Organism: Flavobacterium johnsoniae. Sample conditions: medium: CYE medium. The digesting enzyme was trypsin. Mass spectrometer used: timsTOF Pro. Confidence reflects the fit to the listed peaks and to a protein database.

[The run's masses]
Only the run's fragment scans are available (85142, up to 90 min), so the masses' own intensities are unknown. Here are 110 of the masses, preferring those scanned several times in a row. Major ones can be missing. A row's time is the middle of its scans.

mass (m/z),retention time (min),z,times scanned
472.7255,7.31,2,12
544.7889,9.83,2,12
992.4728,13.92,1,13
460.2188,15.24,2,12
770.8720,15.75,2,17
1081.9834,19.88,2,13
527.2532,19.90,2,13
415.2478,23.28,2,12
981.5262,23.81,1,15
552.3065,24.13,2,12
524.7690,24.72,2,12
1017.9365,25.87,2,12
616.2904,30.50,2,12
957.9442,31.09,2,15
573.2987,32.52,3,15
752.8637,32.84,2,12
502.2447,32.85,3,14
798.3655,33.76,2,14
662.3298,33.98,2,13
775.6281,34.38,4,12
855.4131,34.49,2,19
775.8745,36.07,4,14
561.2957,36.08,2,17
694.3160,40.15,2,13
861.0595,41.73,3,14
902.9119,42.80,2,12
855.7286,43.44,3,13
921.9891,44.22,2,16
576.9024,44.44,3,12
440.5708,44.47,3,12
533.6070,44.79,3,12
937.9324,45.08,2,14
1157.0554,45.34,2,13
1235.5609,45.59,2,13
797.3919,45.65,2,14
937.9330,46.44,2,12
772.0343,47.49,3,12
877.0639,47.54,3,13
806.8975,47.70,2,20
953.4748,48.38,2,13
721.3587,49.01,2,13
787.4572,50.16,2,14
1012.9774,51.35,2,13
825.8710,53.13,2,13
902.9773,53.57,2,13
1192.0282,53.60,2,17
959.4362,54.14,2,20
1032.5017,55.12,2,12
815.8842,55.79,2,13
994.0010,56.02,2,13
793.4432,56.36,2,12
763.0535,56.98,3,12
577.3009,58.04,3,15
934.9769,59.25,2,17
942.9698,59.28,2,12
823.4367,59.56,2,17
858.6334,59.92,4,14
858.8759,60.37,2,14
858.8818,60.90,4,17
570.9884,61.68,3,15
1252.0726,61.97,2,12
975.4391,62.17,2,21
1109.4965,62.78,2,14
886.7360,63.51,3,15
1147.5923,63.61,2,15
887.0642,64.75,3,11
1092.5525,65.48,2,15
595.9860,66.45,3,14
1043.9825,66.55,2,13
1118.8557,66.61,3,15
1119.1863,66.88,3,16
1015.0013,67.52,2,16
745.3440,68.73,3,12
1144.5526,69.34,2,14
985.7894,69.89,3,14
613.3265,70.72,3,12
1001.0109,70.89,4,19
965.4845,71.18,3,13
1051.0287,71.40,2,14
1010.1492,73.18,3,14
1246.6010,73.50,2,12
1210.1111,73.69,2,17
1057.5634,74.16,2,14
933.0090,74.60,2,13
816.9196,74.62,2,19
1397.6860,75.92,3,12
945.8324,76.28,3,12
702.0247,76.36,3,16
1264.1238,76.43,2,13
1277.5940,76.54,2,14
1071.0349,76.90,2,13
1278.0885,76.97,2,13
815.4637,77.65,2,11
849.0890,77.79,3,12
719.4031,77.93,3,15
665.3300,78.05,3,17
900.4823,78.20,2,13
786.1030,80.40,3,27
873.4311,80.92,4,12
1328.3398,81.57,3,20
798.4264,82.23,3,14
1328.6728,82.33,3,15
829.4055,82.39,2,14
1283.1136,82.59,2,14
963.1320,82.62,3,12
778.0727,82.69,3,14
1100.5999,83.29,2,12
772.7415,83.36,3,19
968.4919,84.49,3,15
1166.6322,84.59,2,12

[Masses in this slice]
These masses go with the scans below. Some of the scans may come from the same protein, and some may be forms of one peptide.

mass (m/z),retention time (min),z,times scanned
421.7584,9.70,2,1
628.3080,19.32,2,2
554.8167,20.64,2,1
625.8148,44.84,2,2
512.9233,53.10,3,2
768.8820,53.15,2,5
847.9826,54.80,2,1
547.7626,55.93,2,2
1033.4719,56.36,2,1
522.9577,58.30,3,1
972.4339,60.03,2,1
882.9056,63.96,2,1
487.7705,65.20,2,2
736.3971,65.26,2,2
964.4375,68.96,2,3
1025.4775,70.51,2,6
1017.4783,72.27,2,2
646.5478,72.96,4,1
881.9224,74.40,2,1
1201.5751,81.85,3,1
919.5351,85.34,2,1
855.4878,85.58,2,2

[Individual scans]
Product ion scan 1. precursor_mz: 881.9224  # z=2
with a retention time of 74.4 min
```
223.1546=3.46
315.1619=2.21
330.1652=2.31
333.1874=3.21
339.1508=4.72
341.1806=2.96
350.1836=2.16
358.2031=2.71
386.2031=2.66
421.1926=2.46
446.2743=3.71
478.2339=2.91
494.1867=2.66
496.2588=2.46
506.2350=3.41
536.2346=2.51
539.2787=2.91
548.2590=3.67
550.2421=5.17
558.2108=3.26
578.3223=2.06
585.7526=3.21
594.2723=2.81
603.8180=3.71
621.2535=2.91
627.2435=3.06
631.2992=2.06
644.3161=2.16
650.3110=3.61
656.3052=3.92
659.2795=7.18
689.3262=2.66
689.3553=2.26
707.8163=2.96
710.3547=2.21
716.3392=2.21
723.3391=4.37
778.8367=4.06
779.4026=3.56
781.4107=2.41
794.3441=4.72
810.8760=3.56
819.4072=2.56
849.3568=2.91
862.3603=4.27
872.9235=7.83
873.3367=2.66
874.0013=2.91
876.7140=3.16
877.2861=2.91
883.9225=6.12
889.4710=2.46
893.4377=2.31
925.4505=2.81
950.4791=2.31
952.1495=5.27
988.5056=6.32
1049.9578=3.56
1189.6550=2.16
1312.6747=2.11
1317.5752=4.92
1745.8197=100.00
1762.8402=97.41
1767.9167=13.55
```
Potential peptides:
#1 QGSLHEAFNMAMLWK (probable)
From: Pyruvate dehydrogenase E1 component subunit alpha (pdhA, A0A1M5GET3)
Peaks accounted for:
ion	m/z
y2	333.19
y3	446.27
y6	779.40
y7	893.44
y11²⁺	689.33
b4	386.20
b7	723.34
b12	1317.58
b12²⁺	659.28
b5-NH3	506.24
precursor-H2O²⁺	872.92
precursor	1762.84

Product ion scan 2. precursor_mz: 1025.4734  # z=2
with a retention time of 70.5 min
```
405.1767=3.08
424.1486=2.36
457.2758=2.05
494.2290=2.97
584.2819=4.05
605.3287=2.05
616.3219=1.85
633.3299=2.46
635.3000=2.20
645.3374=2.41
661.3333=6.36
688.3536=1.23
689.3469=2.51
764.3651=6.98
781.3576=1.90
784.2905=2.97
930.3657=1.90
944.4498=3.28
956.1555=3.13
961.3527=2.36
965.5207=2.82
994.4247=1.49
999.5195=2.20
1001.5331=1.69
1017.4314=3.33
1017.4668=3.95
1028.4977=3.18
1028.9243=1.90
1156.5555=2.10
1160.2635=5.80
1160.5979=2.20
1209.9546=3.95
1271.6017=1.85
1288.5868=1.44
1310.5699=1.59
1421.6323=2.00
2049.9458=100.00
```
Potential peptides:
#1 LGLGYEMPC(cam)GPVDGM(ox)NPVK (possible)
From: Pyruvate dehydrogenase E1 component subunit alpha (pdhA, A0A1M5GET3), if the peptide is right
Peaks accounted for:
ion	m/z
y4	457.28
y6	661.33
b6	633.33
b7	764.37
a6	605.33
precursor	2049.95

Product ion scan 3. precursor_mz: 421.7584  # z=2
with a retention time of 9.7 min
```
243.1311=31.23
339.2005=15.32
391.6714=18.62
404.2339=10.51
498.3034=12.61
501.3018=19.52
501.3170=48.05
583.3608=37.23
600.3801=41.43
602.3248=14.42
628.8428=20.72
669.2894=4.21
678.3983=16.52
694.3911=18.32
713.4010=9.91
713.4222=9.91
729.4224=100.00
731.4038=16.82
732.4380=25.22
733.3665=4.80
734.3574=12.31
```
Potential peptides:
#1 IEVRPTK (confident)
From: Short-chain dehydrogenase/reductase SDR (Fjoh_3826, A5FD86)
Peaks accounted for:
ion	m/z
y4	501.32
y5	600.38
y6	729.42
b2	243.13
b4	498.30
y5-NH3	583.36
b6-H2O	678.40

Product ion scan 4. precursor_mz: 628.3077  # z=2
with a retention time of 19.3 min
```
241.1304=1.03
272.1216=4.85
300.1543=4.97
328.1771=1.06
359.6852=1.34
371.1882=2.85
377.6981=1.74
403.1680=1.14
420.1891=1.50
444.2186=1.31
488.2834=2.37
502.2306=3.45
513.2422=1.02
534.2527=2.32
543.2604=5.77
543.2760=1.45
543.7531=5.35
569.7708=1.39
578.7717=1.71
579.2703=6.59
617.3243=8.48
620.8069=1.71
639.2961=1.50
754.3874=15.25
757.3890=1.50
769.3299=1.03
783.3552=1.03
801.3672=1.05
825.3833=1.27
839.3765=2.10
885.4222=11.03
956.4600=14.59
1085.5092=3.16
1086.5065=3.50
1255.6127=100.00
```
Potential peptides:
#1 VAEAMHEAIER (confident)
From: Pyruvate dehydrogenase E1 component subunit alpha (pdhA, A0A1M5GET3)
Peaks accounted for:
ion	m/z
y4	488.28
y5	617.32
y6	754.39
y6²⁺	377.70
y7	885.42
y8	956.46
y9	1085.51
y9²⁺	543.26
y10²⁺	578.77
b3	300.15
b4	371.19
b5	502.23
b6	639.30
b8	839.38
b8²⁺	420.19
y9-H2O²⁺	534.25
y10-H2O²⁺	569.77
precursor	1255.61
internal AEA	272.12
y9+i	1086.51

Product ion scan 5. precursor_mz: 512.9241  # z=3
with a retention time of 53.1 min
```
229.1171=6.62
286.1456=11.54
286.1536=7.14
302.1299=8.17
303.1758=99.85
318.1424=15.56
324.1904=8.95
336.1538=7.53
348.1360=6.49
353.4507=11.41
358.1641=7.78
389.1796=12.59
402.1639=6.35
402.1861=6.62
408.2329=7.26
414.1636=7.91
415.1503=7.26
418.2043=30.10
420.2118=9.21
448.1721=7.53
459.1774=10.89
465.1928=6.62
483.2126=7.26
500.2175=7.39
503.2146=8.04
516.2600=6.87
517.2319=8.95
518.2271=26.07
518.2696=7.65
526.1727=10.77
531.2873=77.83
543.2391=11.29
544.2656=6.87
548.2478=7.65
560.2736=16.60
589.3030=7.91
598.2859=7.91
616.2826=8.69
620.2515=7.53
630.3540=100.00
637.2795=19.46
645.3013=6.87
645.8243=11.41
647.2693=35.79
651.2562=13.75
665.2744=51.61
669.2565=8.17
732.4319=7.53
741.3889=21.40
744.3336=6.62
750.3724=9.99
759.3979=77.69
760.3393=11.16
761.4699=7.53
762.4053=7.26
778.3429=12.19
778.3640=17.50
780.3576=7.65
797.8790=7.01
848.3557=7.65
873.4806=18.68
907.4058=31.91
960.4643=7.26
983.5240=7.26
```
Potential peptides:
#1 YATAEEIEVIDQR (confident)
From: Pyruvate dehydrogenase E1 component subunit alpha (pdhA, A0A1M5GET3)
Peaks accounted for:
ion	m/z
y2	303.18
y3	418.20
y4	531.29
y5	630.35
y6	759.40
b3	336.15
b6	665.27
b7	778.36
b8	907.41
y2-NH3	286.15
y6-H2O	741.39
y8-H2O	983.52
b3-H2O	318.14
b4-H2O	389.18
b5-H2O	518.23
b6-H2O	647.27
b7-H2O	760.34
a6	637.28
internal EV	229.12

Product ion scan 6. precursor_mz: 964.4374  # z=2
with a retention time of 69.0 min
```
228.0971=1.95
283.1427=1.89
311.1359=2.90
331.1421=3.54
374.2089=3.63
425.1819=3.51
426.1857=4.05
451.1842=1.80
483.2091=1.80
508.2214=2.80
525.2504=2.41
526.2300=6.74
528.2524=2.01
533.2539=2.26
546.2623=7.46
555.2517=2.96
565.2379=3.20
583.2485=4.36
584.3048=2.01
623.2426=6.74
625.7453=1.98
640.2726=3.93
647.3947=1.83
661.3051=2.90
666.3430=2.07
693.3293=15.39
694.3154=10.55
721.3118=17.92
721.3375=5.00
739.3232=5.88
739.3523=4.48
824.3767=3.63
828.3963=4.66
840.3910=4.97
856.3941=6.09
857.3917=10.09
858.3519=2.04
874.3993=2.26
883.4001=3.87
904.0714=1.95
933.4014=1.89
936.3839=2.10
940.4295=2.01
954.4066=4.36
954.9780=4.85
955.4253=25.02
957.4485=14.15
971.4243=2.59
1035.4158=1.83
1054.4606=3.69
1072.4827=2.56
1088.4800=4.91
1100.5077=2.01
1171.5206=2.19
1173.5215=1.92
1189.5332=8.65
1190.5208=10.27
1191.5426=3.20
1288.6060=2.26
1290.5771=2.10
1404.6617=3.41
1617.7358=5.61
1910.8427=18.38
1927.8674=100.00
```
Potential peptides:
#1 YFNTGGVTMTYFGDGAAR (confident)
From: Pyruvate dehydrogenase E1 component subunit alpha (pdhA, A0A1M5GET3)
Peaks accounted for:
ion	m/z
y4	374.21
y6	546.26
y7	693.33
y8	856.39
y9	957.45
y10	1088.48
y11	1189.53
y12	1288.61
y16	1617.74
b2	311.14
b3	425.18
b4	526.23
b5	583.25
b6	640.27
b7	739.35
b8	840.39
b9	971.42
b10	1072.48
y6-H2O	528.25
y9-NH3	940.43
y11-H2O	1171.52
y17-NH3²⁺	874.40
b4-H2O	508.22
b5-H2O	565.24
b6-NH3	623.24
b7-H2O	721.34
b9-NH3	954.41
b10-H2O	1054.46
a2	283.14
precursor-H2O²⁺	955.43
precursor	1927.87

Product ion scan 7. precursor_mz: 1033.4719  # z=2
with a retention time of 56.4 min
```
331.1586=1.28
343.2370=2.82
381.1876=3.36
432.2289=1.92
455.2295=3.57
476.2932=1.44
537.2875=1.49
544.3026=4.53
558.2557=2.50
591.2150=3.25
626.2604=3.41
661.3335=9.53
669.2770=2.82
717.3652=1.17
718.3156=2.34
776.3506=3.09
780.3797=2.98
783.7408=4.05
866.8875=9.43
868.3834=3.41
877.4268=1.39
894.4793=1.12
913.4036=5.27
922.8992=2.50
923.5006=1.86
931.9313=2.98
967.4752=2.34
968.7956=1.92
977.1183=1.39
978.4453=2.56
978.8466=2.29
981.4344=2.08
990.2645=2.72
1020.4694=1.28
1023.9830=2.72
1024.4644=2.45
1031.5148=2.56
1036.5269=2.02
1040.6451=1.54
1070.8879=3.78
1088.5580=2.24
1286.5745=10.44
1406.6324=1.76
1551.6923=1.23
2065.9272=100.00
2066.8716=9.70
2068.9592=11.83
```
Potential peptides:
#1 LGLGYEM(ox)PC(cam)GPVDGM(ox)NPVK (probable)
From: Pyruvate dehydrogenase E1 component subunit alpha (pdhA, A0A1M5GET3)
Peaks accounted for:
ion	m/z
y3	343.24
y6	661.33
y7	776.35
y12	1286.57
b8	877.43
precursor-H2O²⁺	1024.46
precursor	2065.93

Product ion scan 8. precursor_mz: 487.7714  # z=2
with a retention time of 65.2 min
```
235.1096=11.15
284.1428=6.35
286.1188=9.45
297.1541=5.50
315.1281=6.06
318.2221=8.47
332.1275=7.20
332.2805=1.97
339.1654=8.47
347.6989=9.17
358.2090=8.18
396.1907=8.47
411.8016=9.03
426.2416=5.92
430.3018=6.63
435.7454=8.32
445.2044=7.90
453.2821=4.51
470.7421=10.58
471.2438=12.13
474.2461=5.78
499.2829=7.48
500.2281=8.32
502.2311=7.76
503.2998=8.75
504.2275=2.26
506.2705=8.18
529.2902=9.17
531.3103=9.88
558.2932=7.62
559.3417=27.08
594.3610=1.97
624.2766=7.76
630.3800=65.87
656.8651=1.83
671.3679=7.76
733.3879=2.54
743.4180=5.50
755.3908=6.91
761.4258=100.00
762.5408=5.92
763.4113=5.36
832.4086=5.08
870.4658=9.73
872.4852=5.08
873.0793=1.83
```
Potential peptides:
#1 NVMAELLGK (confident)
From: Pyruvate dehydrogenase E1 component subunit alpha (pdhA, A0A1M5GET3)
Peaks accounted for:
ion	m/z
y4	430.30
y5	559.34
y6	630.38
y7	761.43
y7-H2O	743.42
internal MAE	332.13

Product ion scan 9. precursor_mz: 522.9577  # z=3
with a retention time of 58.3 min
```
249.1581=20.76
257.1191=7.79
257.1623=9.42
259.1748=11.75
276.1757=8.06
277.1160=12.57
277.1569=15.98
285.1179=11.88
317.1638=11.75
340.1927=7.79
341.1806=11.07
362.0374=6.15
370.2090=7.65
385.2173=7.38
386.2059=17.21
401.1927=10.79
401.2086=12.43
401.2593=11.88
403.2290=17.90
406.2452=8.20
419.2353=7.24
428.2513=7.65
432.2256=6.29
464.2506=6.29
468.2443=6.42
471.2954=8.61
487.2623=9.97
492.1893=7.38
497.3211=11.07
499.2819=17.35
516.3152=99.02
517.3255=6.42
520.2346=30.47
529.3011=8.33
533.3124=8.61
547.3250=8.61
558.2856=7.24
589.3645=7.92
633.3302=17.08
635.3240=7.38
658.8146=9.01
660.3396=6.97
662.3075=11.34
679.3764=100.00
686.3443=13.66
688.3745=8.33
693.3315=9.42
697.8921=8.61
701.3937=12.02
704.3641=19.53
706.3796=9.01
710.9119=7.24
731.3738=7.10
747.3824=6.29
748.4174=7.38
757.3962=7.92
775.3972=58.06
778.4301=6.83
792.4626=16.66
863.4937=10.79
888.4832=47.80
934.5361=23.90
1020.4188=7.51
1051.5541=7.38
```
Potential peptides:
#1 FEDKLAALYIQQK (confident)
From: Pyruvate dehydrogenase E1 component subunit alpha (pdhA, A0A1M5GET3)
Peaks accounted for:
ion	m/z
y3	403.23
y4	516.32
y5	679.38
y5²⁺	340.19
y6	792.46
y7	863.49
y8	934.54
b2	277.12
b4	520.23
b5	633.33
b5²⁺	317.16
b6	704.36
b7	775.40
b8	888.48
b9	1051.55
y2-H2O	257.16
y3-H2O	385.22
y3-NH3	386.21
y4-NH3	499.28
y12-H2O²⁺	701.39
b6-H2O	686.34
b7-H2O	757.40
internal LY-CO	249.16
internal LY	277.16
internal IQQ	370.21
internal DKLA	428.25

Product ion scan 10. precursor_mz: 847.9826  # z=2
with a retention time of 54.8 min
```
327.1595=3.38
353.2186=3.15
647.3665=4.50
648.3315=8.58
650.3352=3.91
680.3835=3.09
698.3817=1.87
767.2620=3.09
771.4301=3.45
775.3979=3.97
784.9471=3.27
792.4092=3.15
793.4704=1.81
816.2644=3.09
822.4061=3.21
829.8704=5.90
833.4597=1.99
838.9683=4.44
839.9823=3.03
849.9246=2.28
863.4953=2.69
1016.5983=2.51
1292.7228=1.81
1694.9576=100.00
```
Potential peptides:
#1 KFEDKLAALYIQQK (possible)
From: Pyruvate dehydrogenase E1 component subunit alpha (pdhA, A0A1M5GET3), if the peptide is right
Peaks accounted for:
ion	m/z
y7	863.50
b5	648.33
b11	1292.72
precursor-H2O²⁺	838.97
precursor	1694.96

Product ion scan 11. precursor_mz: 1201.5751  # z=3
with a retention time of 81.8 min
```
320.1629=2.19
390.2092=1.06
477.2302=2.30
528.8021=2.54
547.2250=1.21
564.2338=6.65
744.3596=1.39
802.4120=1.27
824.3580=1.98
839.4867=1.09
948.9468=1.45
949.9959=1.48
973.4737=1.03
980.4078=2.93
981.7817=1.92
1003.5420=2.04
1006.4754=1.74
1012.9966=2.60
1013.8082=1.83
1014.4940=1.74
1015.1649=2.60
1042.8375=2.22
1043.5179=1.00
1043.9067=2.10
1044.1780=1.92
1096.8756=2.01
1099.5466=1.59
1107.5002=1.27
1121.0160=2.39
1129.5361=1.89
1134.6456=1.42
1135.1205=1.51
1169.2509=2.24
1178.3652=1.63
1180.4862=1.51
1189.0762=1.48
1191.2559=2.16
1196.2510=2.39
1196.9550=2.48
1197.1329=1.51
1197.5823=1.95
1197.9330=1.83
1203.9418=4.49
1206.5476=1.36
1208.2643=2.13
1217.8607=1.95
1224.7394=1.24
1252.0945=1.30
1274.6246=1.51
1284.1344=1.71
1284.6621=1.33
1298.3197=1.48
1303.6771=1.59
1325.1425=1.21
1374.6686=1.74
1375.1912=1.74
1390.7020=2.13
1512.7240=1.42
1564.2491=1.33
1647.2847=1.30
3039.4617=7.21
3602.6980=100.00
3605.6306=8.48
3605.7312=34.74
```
Potential peptides:
#1 FAEESPYPDLQQLYDVVYAQEDYPFTPHKL (possible)
From: Pyruvate dehydrogenase E1 component subunit alpha (pdhA, A0A1M5GET3), if the peptide is right
Peaks accounted for:
ion	m/z
y7	839.49
y11	1374.67
y18²⁺	1099.55
y21²⁺	1284.13
y25	3039.46
b5	564.23
b7	824.36
a3	320.16
precursor	3602.70

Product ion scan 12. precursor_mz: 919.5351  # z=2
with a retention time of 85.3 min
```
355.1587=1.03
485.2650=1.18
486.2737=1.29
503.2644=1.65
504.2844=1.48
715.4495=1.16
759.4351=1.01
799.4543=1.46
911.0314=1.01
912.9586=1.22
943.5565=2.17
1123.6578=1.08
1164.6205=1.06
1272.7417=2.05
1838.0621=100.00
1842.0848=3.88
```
Potential peptides:
#1 KIDPITQVLDVILDQK (possible)
From: Pyruvate dehydrogenase E1 component subunit alpha (pdhA, A0A1M5GET3), if the peptide is right
Peaks accounted for:
ion	m/z
y8	943.56
b10	1123.66
y4-H2O	485.27
precursor-NH3²⁺	911.03
precursor	1838.06

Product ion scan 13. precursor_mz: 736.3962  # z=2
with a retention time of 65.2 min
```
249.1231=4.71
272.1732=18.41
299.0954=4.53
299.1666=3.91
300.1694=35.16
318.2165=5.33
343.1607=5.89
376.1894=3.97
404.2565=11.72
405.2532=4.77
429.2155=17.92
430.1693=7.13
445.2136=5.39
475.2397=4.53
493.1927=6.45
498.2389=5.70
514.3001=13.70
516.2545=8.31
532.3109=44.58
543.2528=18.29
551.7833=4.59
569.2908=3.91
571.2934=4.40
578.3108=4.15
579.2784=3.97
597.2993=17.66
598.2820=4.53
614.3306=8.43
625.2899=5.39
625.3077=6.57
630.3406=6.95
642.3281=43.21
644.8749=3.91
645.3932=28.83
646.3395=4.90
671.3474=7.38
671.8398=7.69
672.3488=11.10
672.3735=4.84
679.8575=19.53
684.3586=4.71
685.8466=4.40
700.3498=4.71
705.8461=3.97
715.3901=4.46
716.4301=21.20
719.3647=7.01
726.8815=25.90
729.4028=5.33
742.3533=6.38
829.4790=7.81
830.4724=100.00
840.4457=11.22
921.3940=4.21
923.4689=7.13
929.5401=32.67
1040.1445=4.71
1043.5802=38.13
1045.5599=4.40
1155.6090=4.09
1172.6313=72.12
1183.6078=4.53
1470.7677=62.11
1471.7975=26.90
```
Potential peptides:
#1 LWENVNALQSGLK (confident)
From: 8-amino-7-oxononanoate synthase (Fjoh_2419, A5FH75)
Peaks accounted for:
ion	m/z
y4	404.26
y5	532.31
y6	645.39
y7	716.43
y8	830.47
y9	929.54
y10	1043.58
y11	1172.63
y12²⁺	679.86
b2	300.17
b3	429.22
b4	543.25
b5	642.33
y5-H2O	514.30
y11-NH3	1155.61
y11-NH3²⁺	578.31
y12-NH3²⁺	671.35
b5-NH3	625.29
b8-NH3	923.47
a2	272.17
a5	614.33
precursor	1471.80
internal ENV	343.16
internal WEN	430.17

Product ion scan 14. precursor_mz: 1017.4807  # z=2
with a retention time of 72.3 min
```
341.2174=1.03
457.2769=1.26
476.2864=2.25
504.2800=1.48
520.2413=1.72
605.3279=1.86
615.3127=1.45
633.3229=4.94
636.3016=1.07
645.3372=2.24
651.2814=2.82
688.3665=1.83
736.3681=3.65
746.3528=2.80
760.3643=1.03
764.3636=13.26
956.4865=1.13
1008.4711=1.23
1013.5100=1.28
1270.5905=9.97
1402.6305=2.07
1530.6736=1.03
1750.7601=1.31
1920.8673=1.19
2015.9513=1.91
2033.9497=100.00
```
Potential peptides:
#1 LGLGYEMPC(cam)GPVDGMNPVK (confident)
From: Pyruvate dehydrogenase E1 component subunit alpha (pdhA, A0A1M5GET3)
Peaks accounted for:
ion	m/z
y4	457.28
y6	645.34
y7	760.36
y9	956.49
y10	1013.51
y12	1270.59
y14	1530.67
y16	1750.76
y18	1920.87
b4	341.22
b5	504.28
b6	633.32
b7	764.36
b6-H2O	615.31
b7-H2O	746.35
a5	476.29
a6	605.33
a7	736.37
precursor-H2O²⁺	1008.47
precursor	2033.95

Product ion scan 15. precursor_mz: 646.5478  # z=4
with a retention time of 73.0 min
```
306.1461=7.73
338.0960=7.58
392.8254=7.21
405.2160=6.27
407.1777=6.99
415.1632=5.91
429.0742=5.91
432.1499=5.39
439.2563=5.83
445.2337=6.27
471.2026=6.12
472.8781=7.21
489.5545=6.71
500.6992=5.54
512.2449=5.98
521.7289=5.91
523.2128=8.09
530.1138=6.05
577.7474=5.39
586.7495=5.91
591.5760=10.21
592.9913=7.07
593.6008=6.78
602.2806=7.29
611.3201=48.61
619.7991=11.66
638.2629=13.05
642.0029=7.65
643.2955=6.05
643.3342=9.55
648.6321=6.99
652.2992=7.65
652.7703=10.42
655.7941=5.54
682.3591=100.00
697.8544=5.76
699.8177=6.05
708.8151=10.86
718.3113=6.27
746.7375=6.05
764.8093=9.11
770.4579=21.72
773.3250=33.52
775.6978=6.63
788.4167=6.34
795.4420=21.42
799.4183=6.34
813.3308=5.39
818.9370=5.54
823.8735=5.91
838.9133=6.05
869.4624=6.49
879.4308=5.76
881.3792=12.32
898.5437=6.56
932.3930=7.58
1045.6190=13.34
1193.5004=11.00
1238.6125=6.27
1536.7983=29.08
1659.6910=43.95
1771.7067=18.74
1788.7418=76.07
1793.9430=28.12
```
Potential peptides:
#1 MMSGHTTYHEQLENELASFVMK (likely)
#2 MMSGHTTYHEQLENELAAFVM(ox)K (unlikely)
From: 8-amino-7-oxononanoate synthase (Fjoh_2419, A5FH75), if the peptide is right
Peaks accounted for (first sequence):
ion	m/z
y5	611.32
y6	682.36
y7	795.44
b12²⁺	708.82
b12³⁺	472.88
b13²⁺	773.33
b14	1659.69
b15	1788.74
b13-NH3²⁺	764.81
b15-NH3	1771.71
internal ASF	306.15
internal ASFV	405.22

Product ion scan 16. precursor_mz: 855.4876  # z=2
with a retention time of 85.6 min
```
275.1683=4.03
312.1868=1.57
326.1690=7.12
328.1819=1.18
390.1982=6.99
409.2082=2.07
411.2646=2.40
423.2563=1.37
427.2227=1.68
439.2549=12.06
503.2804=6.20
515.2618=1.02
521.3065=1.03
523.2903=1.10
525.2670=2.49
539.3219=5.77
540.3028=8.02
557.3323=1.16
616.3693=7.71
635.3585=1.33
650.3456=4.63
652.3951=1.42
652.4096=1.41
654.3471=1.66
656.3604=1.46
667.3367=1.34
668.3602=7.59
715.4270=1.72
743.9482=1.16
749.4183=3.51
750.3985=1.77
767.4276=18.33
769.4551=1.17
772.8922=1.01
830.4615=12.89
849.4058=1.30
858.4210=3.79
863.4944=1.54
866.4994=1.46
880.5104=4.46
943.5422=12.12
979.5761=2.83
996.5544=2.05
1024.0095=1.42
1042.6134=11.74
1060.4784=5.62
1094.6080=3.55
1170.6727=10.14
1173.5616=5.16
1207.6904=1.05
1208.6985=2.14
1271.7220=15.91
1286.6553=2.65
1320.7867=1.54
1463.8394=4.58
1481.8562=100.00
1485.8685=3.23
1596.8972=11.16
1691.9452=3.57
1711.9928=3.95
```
Potential peptides:
#1 IDPITQVLDVILDQK (confident)
From: Pyruvate dehydrogenase E1 component subunit alpha (pdhA, A0A1M5GET3)
Peaks accounted for:
ion	m/z
y2	275.17
y3	390.20
y4	503.28
y5	616.37
y6	715.43
y7	830.46
y8	943.54
y9	1042.61
y10	1170.67
y11	1271.72
y13	1481.86
y14	1596.90
b3	326.17
b4	439.25
b5	540.30
b6	668.36
b7	767.43
b8	880.51
b10	1094.61
b11	1207.69
b12	1320.79
y13-H2O	1463.84
b6-H2O	650.35
b7-H2O	749.42
b7-NH3	750.40
b8-NH3	863.49
internal PITQV	539.32

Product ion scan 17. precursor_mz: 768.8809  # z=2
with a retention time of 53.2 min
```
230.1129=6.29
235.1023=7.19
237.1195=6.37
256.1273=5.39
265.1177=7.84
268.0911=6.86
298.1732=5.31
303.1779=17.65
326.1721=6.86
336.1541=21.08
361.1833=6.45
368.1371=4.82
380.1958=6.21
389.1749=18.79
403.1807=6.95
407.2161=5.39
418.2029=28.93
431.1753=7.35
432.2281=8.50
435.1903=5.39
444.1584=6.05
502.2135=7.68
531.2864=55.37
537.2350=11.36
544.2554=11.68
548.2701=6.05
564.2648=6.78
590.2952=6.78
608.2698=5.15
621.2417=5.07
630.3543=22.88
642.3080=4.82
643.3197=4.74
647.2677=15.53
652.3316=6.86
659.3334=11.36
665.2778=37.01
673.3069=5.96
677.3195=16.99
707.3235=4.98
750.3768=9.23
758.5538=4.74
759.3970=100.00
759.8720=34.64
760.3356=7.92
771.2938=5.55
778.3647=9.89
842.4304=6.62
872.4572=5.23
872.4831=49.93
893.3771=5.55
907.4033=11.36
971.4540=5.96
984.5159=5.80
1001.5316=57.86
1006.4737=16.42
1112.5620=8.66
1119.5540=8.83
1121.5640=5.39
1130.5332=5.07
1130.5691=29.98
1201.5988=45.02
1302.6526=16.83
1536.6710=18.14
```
Same neutral mass as scan 5, at another charge and at about the same time. Recurring here: scan 5's b6, b7, b8, y2, y3, y4, y5 and y6.
Potential peptides:
#1 YATAEEIEVIDQR (confident)
From: Pyruvate dehydrogenase E1 component subunit alpha (pdhA, A0A1M5GET3)
Peaks accounted for:
ion	m/z
y2	303.18
y3	418.20
y4	531.29
y5	630.35
y6	759.40
y7	872.48
y8	1001.53
y9	1130.57
y10	1201.60
y11	1302.65
b3	336.15
b6	665.28
b7	778.36
b8	907.40
b9	1006.47
b10	1119.55
y9-H2O	1112.56
y11-NH3²⁺	643.32
b4-H2O	389.17
b6-H2O	647.27
precursor-H2O²⁺	759.87
internal TAEE	431.18

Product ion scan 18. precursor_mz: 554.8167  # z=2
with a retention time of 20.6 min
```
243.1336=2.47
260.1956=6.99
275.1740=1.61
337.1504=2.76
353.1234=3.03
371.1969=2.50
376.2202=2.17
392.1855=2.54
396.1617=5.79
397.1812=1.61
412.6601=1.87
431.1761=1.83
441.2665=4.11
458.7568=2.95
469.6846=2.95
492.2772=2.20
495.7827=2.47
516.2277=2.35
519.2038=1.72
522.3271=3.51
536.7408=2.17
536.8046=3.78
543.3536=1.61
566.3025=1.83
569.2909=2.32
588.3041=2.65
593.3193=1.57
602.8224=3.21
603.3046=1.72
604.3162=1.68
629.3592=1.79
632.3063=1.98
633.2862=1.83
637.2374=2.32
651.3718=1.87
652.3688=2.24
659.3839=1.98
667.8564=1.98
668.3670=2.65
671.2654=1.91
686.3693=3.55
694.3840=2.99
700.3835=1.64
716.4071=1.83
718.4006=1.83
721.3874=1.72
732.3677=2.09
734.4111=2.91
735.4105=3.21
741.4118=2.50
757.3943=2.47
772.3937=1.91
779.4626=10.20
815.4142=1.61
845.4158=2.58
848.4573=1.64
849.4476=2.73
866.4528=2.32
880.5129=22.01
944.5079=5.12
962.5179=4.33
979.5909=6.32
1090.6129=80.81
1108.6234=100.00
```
Potential peptides:
#1 EVTKEVYLK (confident)
From: Pyruvate dehydrogenase E1 component subunit alpha (pdhA, A0A1M5GET3)
Peaks accounted for:
ion	m/z
y2	260.20
y4	522.33
y5	651.37
y6	779.46
y7	880.51
y8	979.59
b6	686.37
b8	962.52
b5-H2O	569.29
b6-H2O	668.37
b8-H2O	944.51
precursor	1108.62

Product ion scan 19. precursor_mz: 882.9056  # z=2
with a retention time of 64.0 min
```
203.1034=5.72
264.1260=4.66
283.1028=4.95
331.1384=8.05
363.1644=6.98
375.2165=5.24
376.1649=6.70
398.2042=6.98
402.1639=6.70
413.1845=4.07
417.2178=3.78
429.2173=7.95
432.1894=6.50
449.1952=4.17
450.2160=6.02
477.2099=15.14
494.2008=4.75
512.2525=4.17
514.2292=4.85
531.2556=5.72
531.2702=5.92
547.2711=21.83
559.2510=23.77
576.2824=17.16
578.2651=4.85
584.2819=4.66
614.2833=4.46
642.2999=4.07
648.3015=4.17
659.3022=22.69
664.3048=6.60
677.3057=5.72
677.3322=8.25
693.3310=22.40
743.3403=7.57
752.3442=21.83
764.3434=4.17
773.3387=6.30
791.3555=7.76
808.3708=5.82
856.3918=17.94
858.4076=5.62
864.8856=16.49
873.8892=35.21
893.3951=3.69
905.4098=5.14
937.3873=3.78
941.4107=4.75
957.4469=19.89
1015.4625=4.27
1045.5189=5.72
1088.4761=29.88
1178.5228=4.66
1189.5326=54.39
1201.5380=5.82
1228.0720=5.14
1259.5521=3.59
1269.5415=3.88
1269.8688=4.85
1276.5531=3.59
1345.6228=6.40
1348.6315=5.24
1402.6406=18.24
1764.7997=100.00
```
Compared with scan 6, this peptide measures about 163.06 Da lighter. Shared peaks include scan 6's y7, y8, y9, y10 and y11. Shifted by that mass: scan 6's b4 to 363.16 (b3 here), b6 to 477.21 (b5 here), b7 to 576.28 (b6 here), b8 to 677.33 (b7 here), b9 to 808.37 (b8 here).
Potential peptides:
#1 FNTGGVTMTYFGDGAAR (confident)
From: Pyruvate dehydrogenase E1 component subunit alpha (pdhA, A0A1M5GET3)
Peaks accounted for:
ion	m/z
y7	693.33
y8	856.39
y9	957.45
y10	1088.48
y11	1189.53
y13	1345.62
y14	1402.64
y15²⁺	752.34
b3	363.16
b5	477.21
b6	576.28
b7	677.33
b8	808.37
b12	1276.55
y13-H2O²⁺	664.30
y15-H2O²⁺	743.34
b6-NH3	559.25
b7-H2O	659.30
b11-H2O	1201.54
b12-NH3	1259.55
precursor-H2O²⁺	873.89
precursor	1764.80

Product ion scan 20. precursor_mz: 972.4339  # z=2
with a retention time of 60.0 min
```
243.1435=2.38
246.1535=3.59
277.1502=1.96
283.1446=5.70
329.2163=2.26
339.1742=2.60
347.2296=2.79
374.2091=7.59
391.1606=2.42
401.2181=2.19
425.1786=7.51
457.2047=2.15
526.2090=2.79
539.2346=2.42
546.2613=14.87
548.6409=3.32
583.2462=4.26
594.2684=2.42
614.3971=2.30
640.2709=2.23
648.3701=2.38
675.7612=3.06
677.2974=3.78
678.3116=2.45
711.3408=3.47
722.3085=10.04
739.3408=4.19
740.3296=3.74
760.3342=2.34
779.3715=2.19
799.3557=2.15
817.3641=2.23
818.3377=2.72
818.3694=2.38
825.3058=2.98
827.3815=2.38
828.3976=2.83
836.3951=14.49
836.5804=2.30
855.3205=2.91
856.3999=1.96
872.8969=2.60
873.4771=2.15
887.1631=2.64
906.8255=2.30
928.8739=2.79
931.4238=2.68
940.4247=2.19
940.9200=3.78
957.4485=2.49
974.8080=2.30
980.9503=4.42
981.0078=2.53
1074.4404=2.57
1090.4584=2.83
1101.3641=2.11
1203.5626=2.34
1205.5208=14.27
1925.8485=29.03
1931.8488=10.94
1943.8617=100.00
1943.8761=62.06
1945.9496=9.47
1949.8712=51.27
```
Relative to scan 6, the neutral mass is about 15.99 Da heavier. Recurring here: scan 6's b3, b5, b6, b7, y4, y6, y8 and y9. Shifted by that mass: scan 6's y11 to 1205.52.
Potential peptides:
#1 YFNTGGVTM(ox)TYFGDGAAR (confident)
From: Pyruvate dehydrogenase E1 component subunit alpha (pdhA, A0A1M5GET3)
Peaks accounted for:
ion	m/z
y2	246.15
y4	374.21
y6	546.26
y8	856.40
y9	957.45
y11	1205.52
y15²⁺	760.33
y16²⁺	817.36
b3	425.18
b5	583.25
b6	640.27
b7	739.34
y9-NH3	940.42
y11-H2O²⁺	594.27
b7-NH3	722.31
a2	283.14
a7	711.34
precursor	1943.86

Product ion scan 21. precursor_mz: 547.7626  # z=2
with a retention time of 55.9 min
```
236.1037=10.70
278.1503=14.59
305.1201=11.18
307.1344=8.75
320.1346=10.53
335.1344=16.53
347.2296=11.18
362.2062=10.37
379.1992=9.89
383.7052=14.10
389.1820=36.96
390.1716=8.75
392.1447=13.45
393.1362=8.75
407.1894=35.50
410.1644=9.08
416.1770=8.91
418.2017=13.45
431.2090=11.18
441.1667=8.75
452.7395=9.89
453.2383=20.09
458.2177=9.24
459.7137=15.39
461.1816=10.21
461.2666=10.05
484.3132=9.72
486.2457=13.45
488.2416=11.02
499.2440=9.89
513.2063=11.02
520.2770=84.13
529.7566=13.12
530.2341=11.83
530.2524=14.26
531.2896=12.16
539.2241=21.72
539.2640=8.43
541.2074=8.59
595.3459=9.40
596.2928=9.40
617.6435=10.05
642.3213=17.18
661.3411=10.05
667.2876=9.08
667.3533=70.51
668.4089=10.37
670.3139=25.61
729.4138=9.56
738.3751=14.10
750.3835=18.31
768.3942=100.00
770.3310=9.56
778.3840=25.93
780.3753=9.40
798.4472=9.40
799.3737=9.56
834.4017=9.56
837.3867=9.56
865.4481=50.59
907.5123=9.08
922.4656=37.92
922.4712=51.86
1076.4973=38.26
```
Potential peptides:
#1 GDGPTFLEMK (confident)
From: Pyruvate dehydrogenase E1 component subunit alpha (pdhA, A0A1M5GET3)
Peaks accounted for:
ion	m/z
y2	278.15
y3	407.19
y4	520.28
y5	667.35
y6	768.39
y7	865.45
y8	922.47
y3-H2O	389.18
y3-NH3	390.17
y6-H2O	750.38
y8-H2O²⁺	452.74
b5-H2O	410.16
b7-H2O	670.31
b8-H2O	799.37
internal TFL	362.21

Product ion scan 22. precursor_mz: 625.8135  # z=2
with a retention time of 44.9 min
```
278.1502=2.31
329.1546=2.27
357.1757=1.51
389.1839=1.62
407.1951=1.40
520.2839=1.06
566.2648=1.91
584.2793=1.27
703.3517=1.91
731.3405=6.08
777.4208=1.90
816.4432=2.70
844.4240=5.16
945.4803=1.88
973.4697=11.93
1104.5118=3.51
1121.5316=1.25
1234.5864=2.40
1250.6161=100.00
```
Relative to scan 21, the neutral mass is about 156.10 Da heavier. Shared peaks include that scan's y2, y3 and y4.
Potential peptides:
#1 RGDGPTFLEMK (confident)
From: Pyruvate dehydrogenase E1 component subunit alpha (pdhA, A0A1M5GET3)
Peaks accounted for:
ion	m/z
y2	278.15
y3	407.20
y4	520.28
b3	329.15
b6	584.28
b7	731.34
b8	844.42
b9	973.47
b10	1104.51
y3-H2O	389.18
b6-H2O	566.26
b7-H2O²⁺	357.18
a7	703.35
a9	945.48
precursor	1250.62

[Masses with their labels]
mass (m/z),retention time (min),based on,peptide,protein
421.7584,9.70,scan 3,IEVRPTK,Short-chain dehydrogenase/reductase SDR (A5FD86)
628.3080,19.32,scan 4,VAEAMHEAIER,pdhA
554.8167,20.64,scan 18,EVTKEVYLK,pdhA
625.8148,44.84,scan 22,RGDGPTFLEMK,pdhA
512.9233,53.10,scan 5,YATAEEIEVIDQR,pdhA
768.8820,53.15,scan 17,YATAEEIEVIDQR,pdhA
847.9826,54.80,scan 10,KFEDKLAALYIQQK (uncertain),"pdhA, if the peptide is right"
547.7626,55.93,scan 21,GDGPTFLEMK,pdhA
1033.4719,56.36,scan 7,LGLGYEM(ox)PC(cam)GPVDGM(ox)NPVK,pdhA
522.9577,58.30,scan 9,FEDKLAALYIQQK,pdhA
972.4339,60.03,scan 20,YFNTGGVTM(ox)TYFGDGAAR,pdhA
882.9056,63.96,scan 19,FNTGGVTMTYFGDGAAR,pdhA
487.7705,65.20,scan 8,NVMAELLGK,pdhA
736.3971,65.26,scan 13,LWENVNALQSGLK,8-amino-7-oxononanoate synthase (A5FH75)
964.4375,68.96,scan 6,YFNTGGVTMTYFGDGAAR,pdhA
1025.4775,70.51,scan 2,LGLGYEMPC(cam)GPVDGM(ox)NPVK (uncertain),"pdhA, if the peptide is right"
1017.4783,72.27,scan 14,LGLGYEMPC(cam)GPVDGMNPVK,pdhA
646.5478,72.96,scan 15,MMSGHTTYHEQLENELASFVMK (uncertain),"8-amino-7-oxononanoate synthase (A5FH75), if the peptide is right"
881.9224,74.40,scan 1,QGSLHEAFNMAMLWK,pdhA
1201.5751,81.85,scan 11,FAEESPYPDLQQLYDVVYAQEDYPFTPHKL (uncertain),"pdhA, if the peptide is right"
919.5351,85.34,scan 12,KIDPITQVLDVILDQK (uncertain),"pdhA, if the peptide is right"
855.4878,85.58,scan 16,IDPITQVLDVILDQK,pdhA

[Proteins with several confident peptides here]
- Scans 1, 4, 5, 6, 7, 8, 9, 14, 16, 17, 18, 19, 20, 21 and 22: 12 peptides of Pyruvate dehydrogenase E1 component subunit alpha (pdhA, A0A1M5GET3). These scans cover residues 3-11, 22-34, 82-90, 134-166, 196-225, 228-238 and 265-292 of its 332 residues. Scans 2, 10, 11 and 12 may belong here too.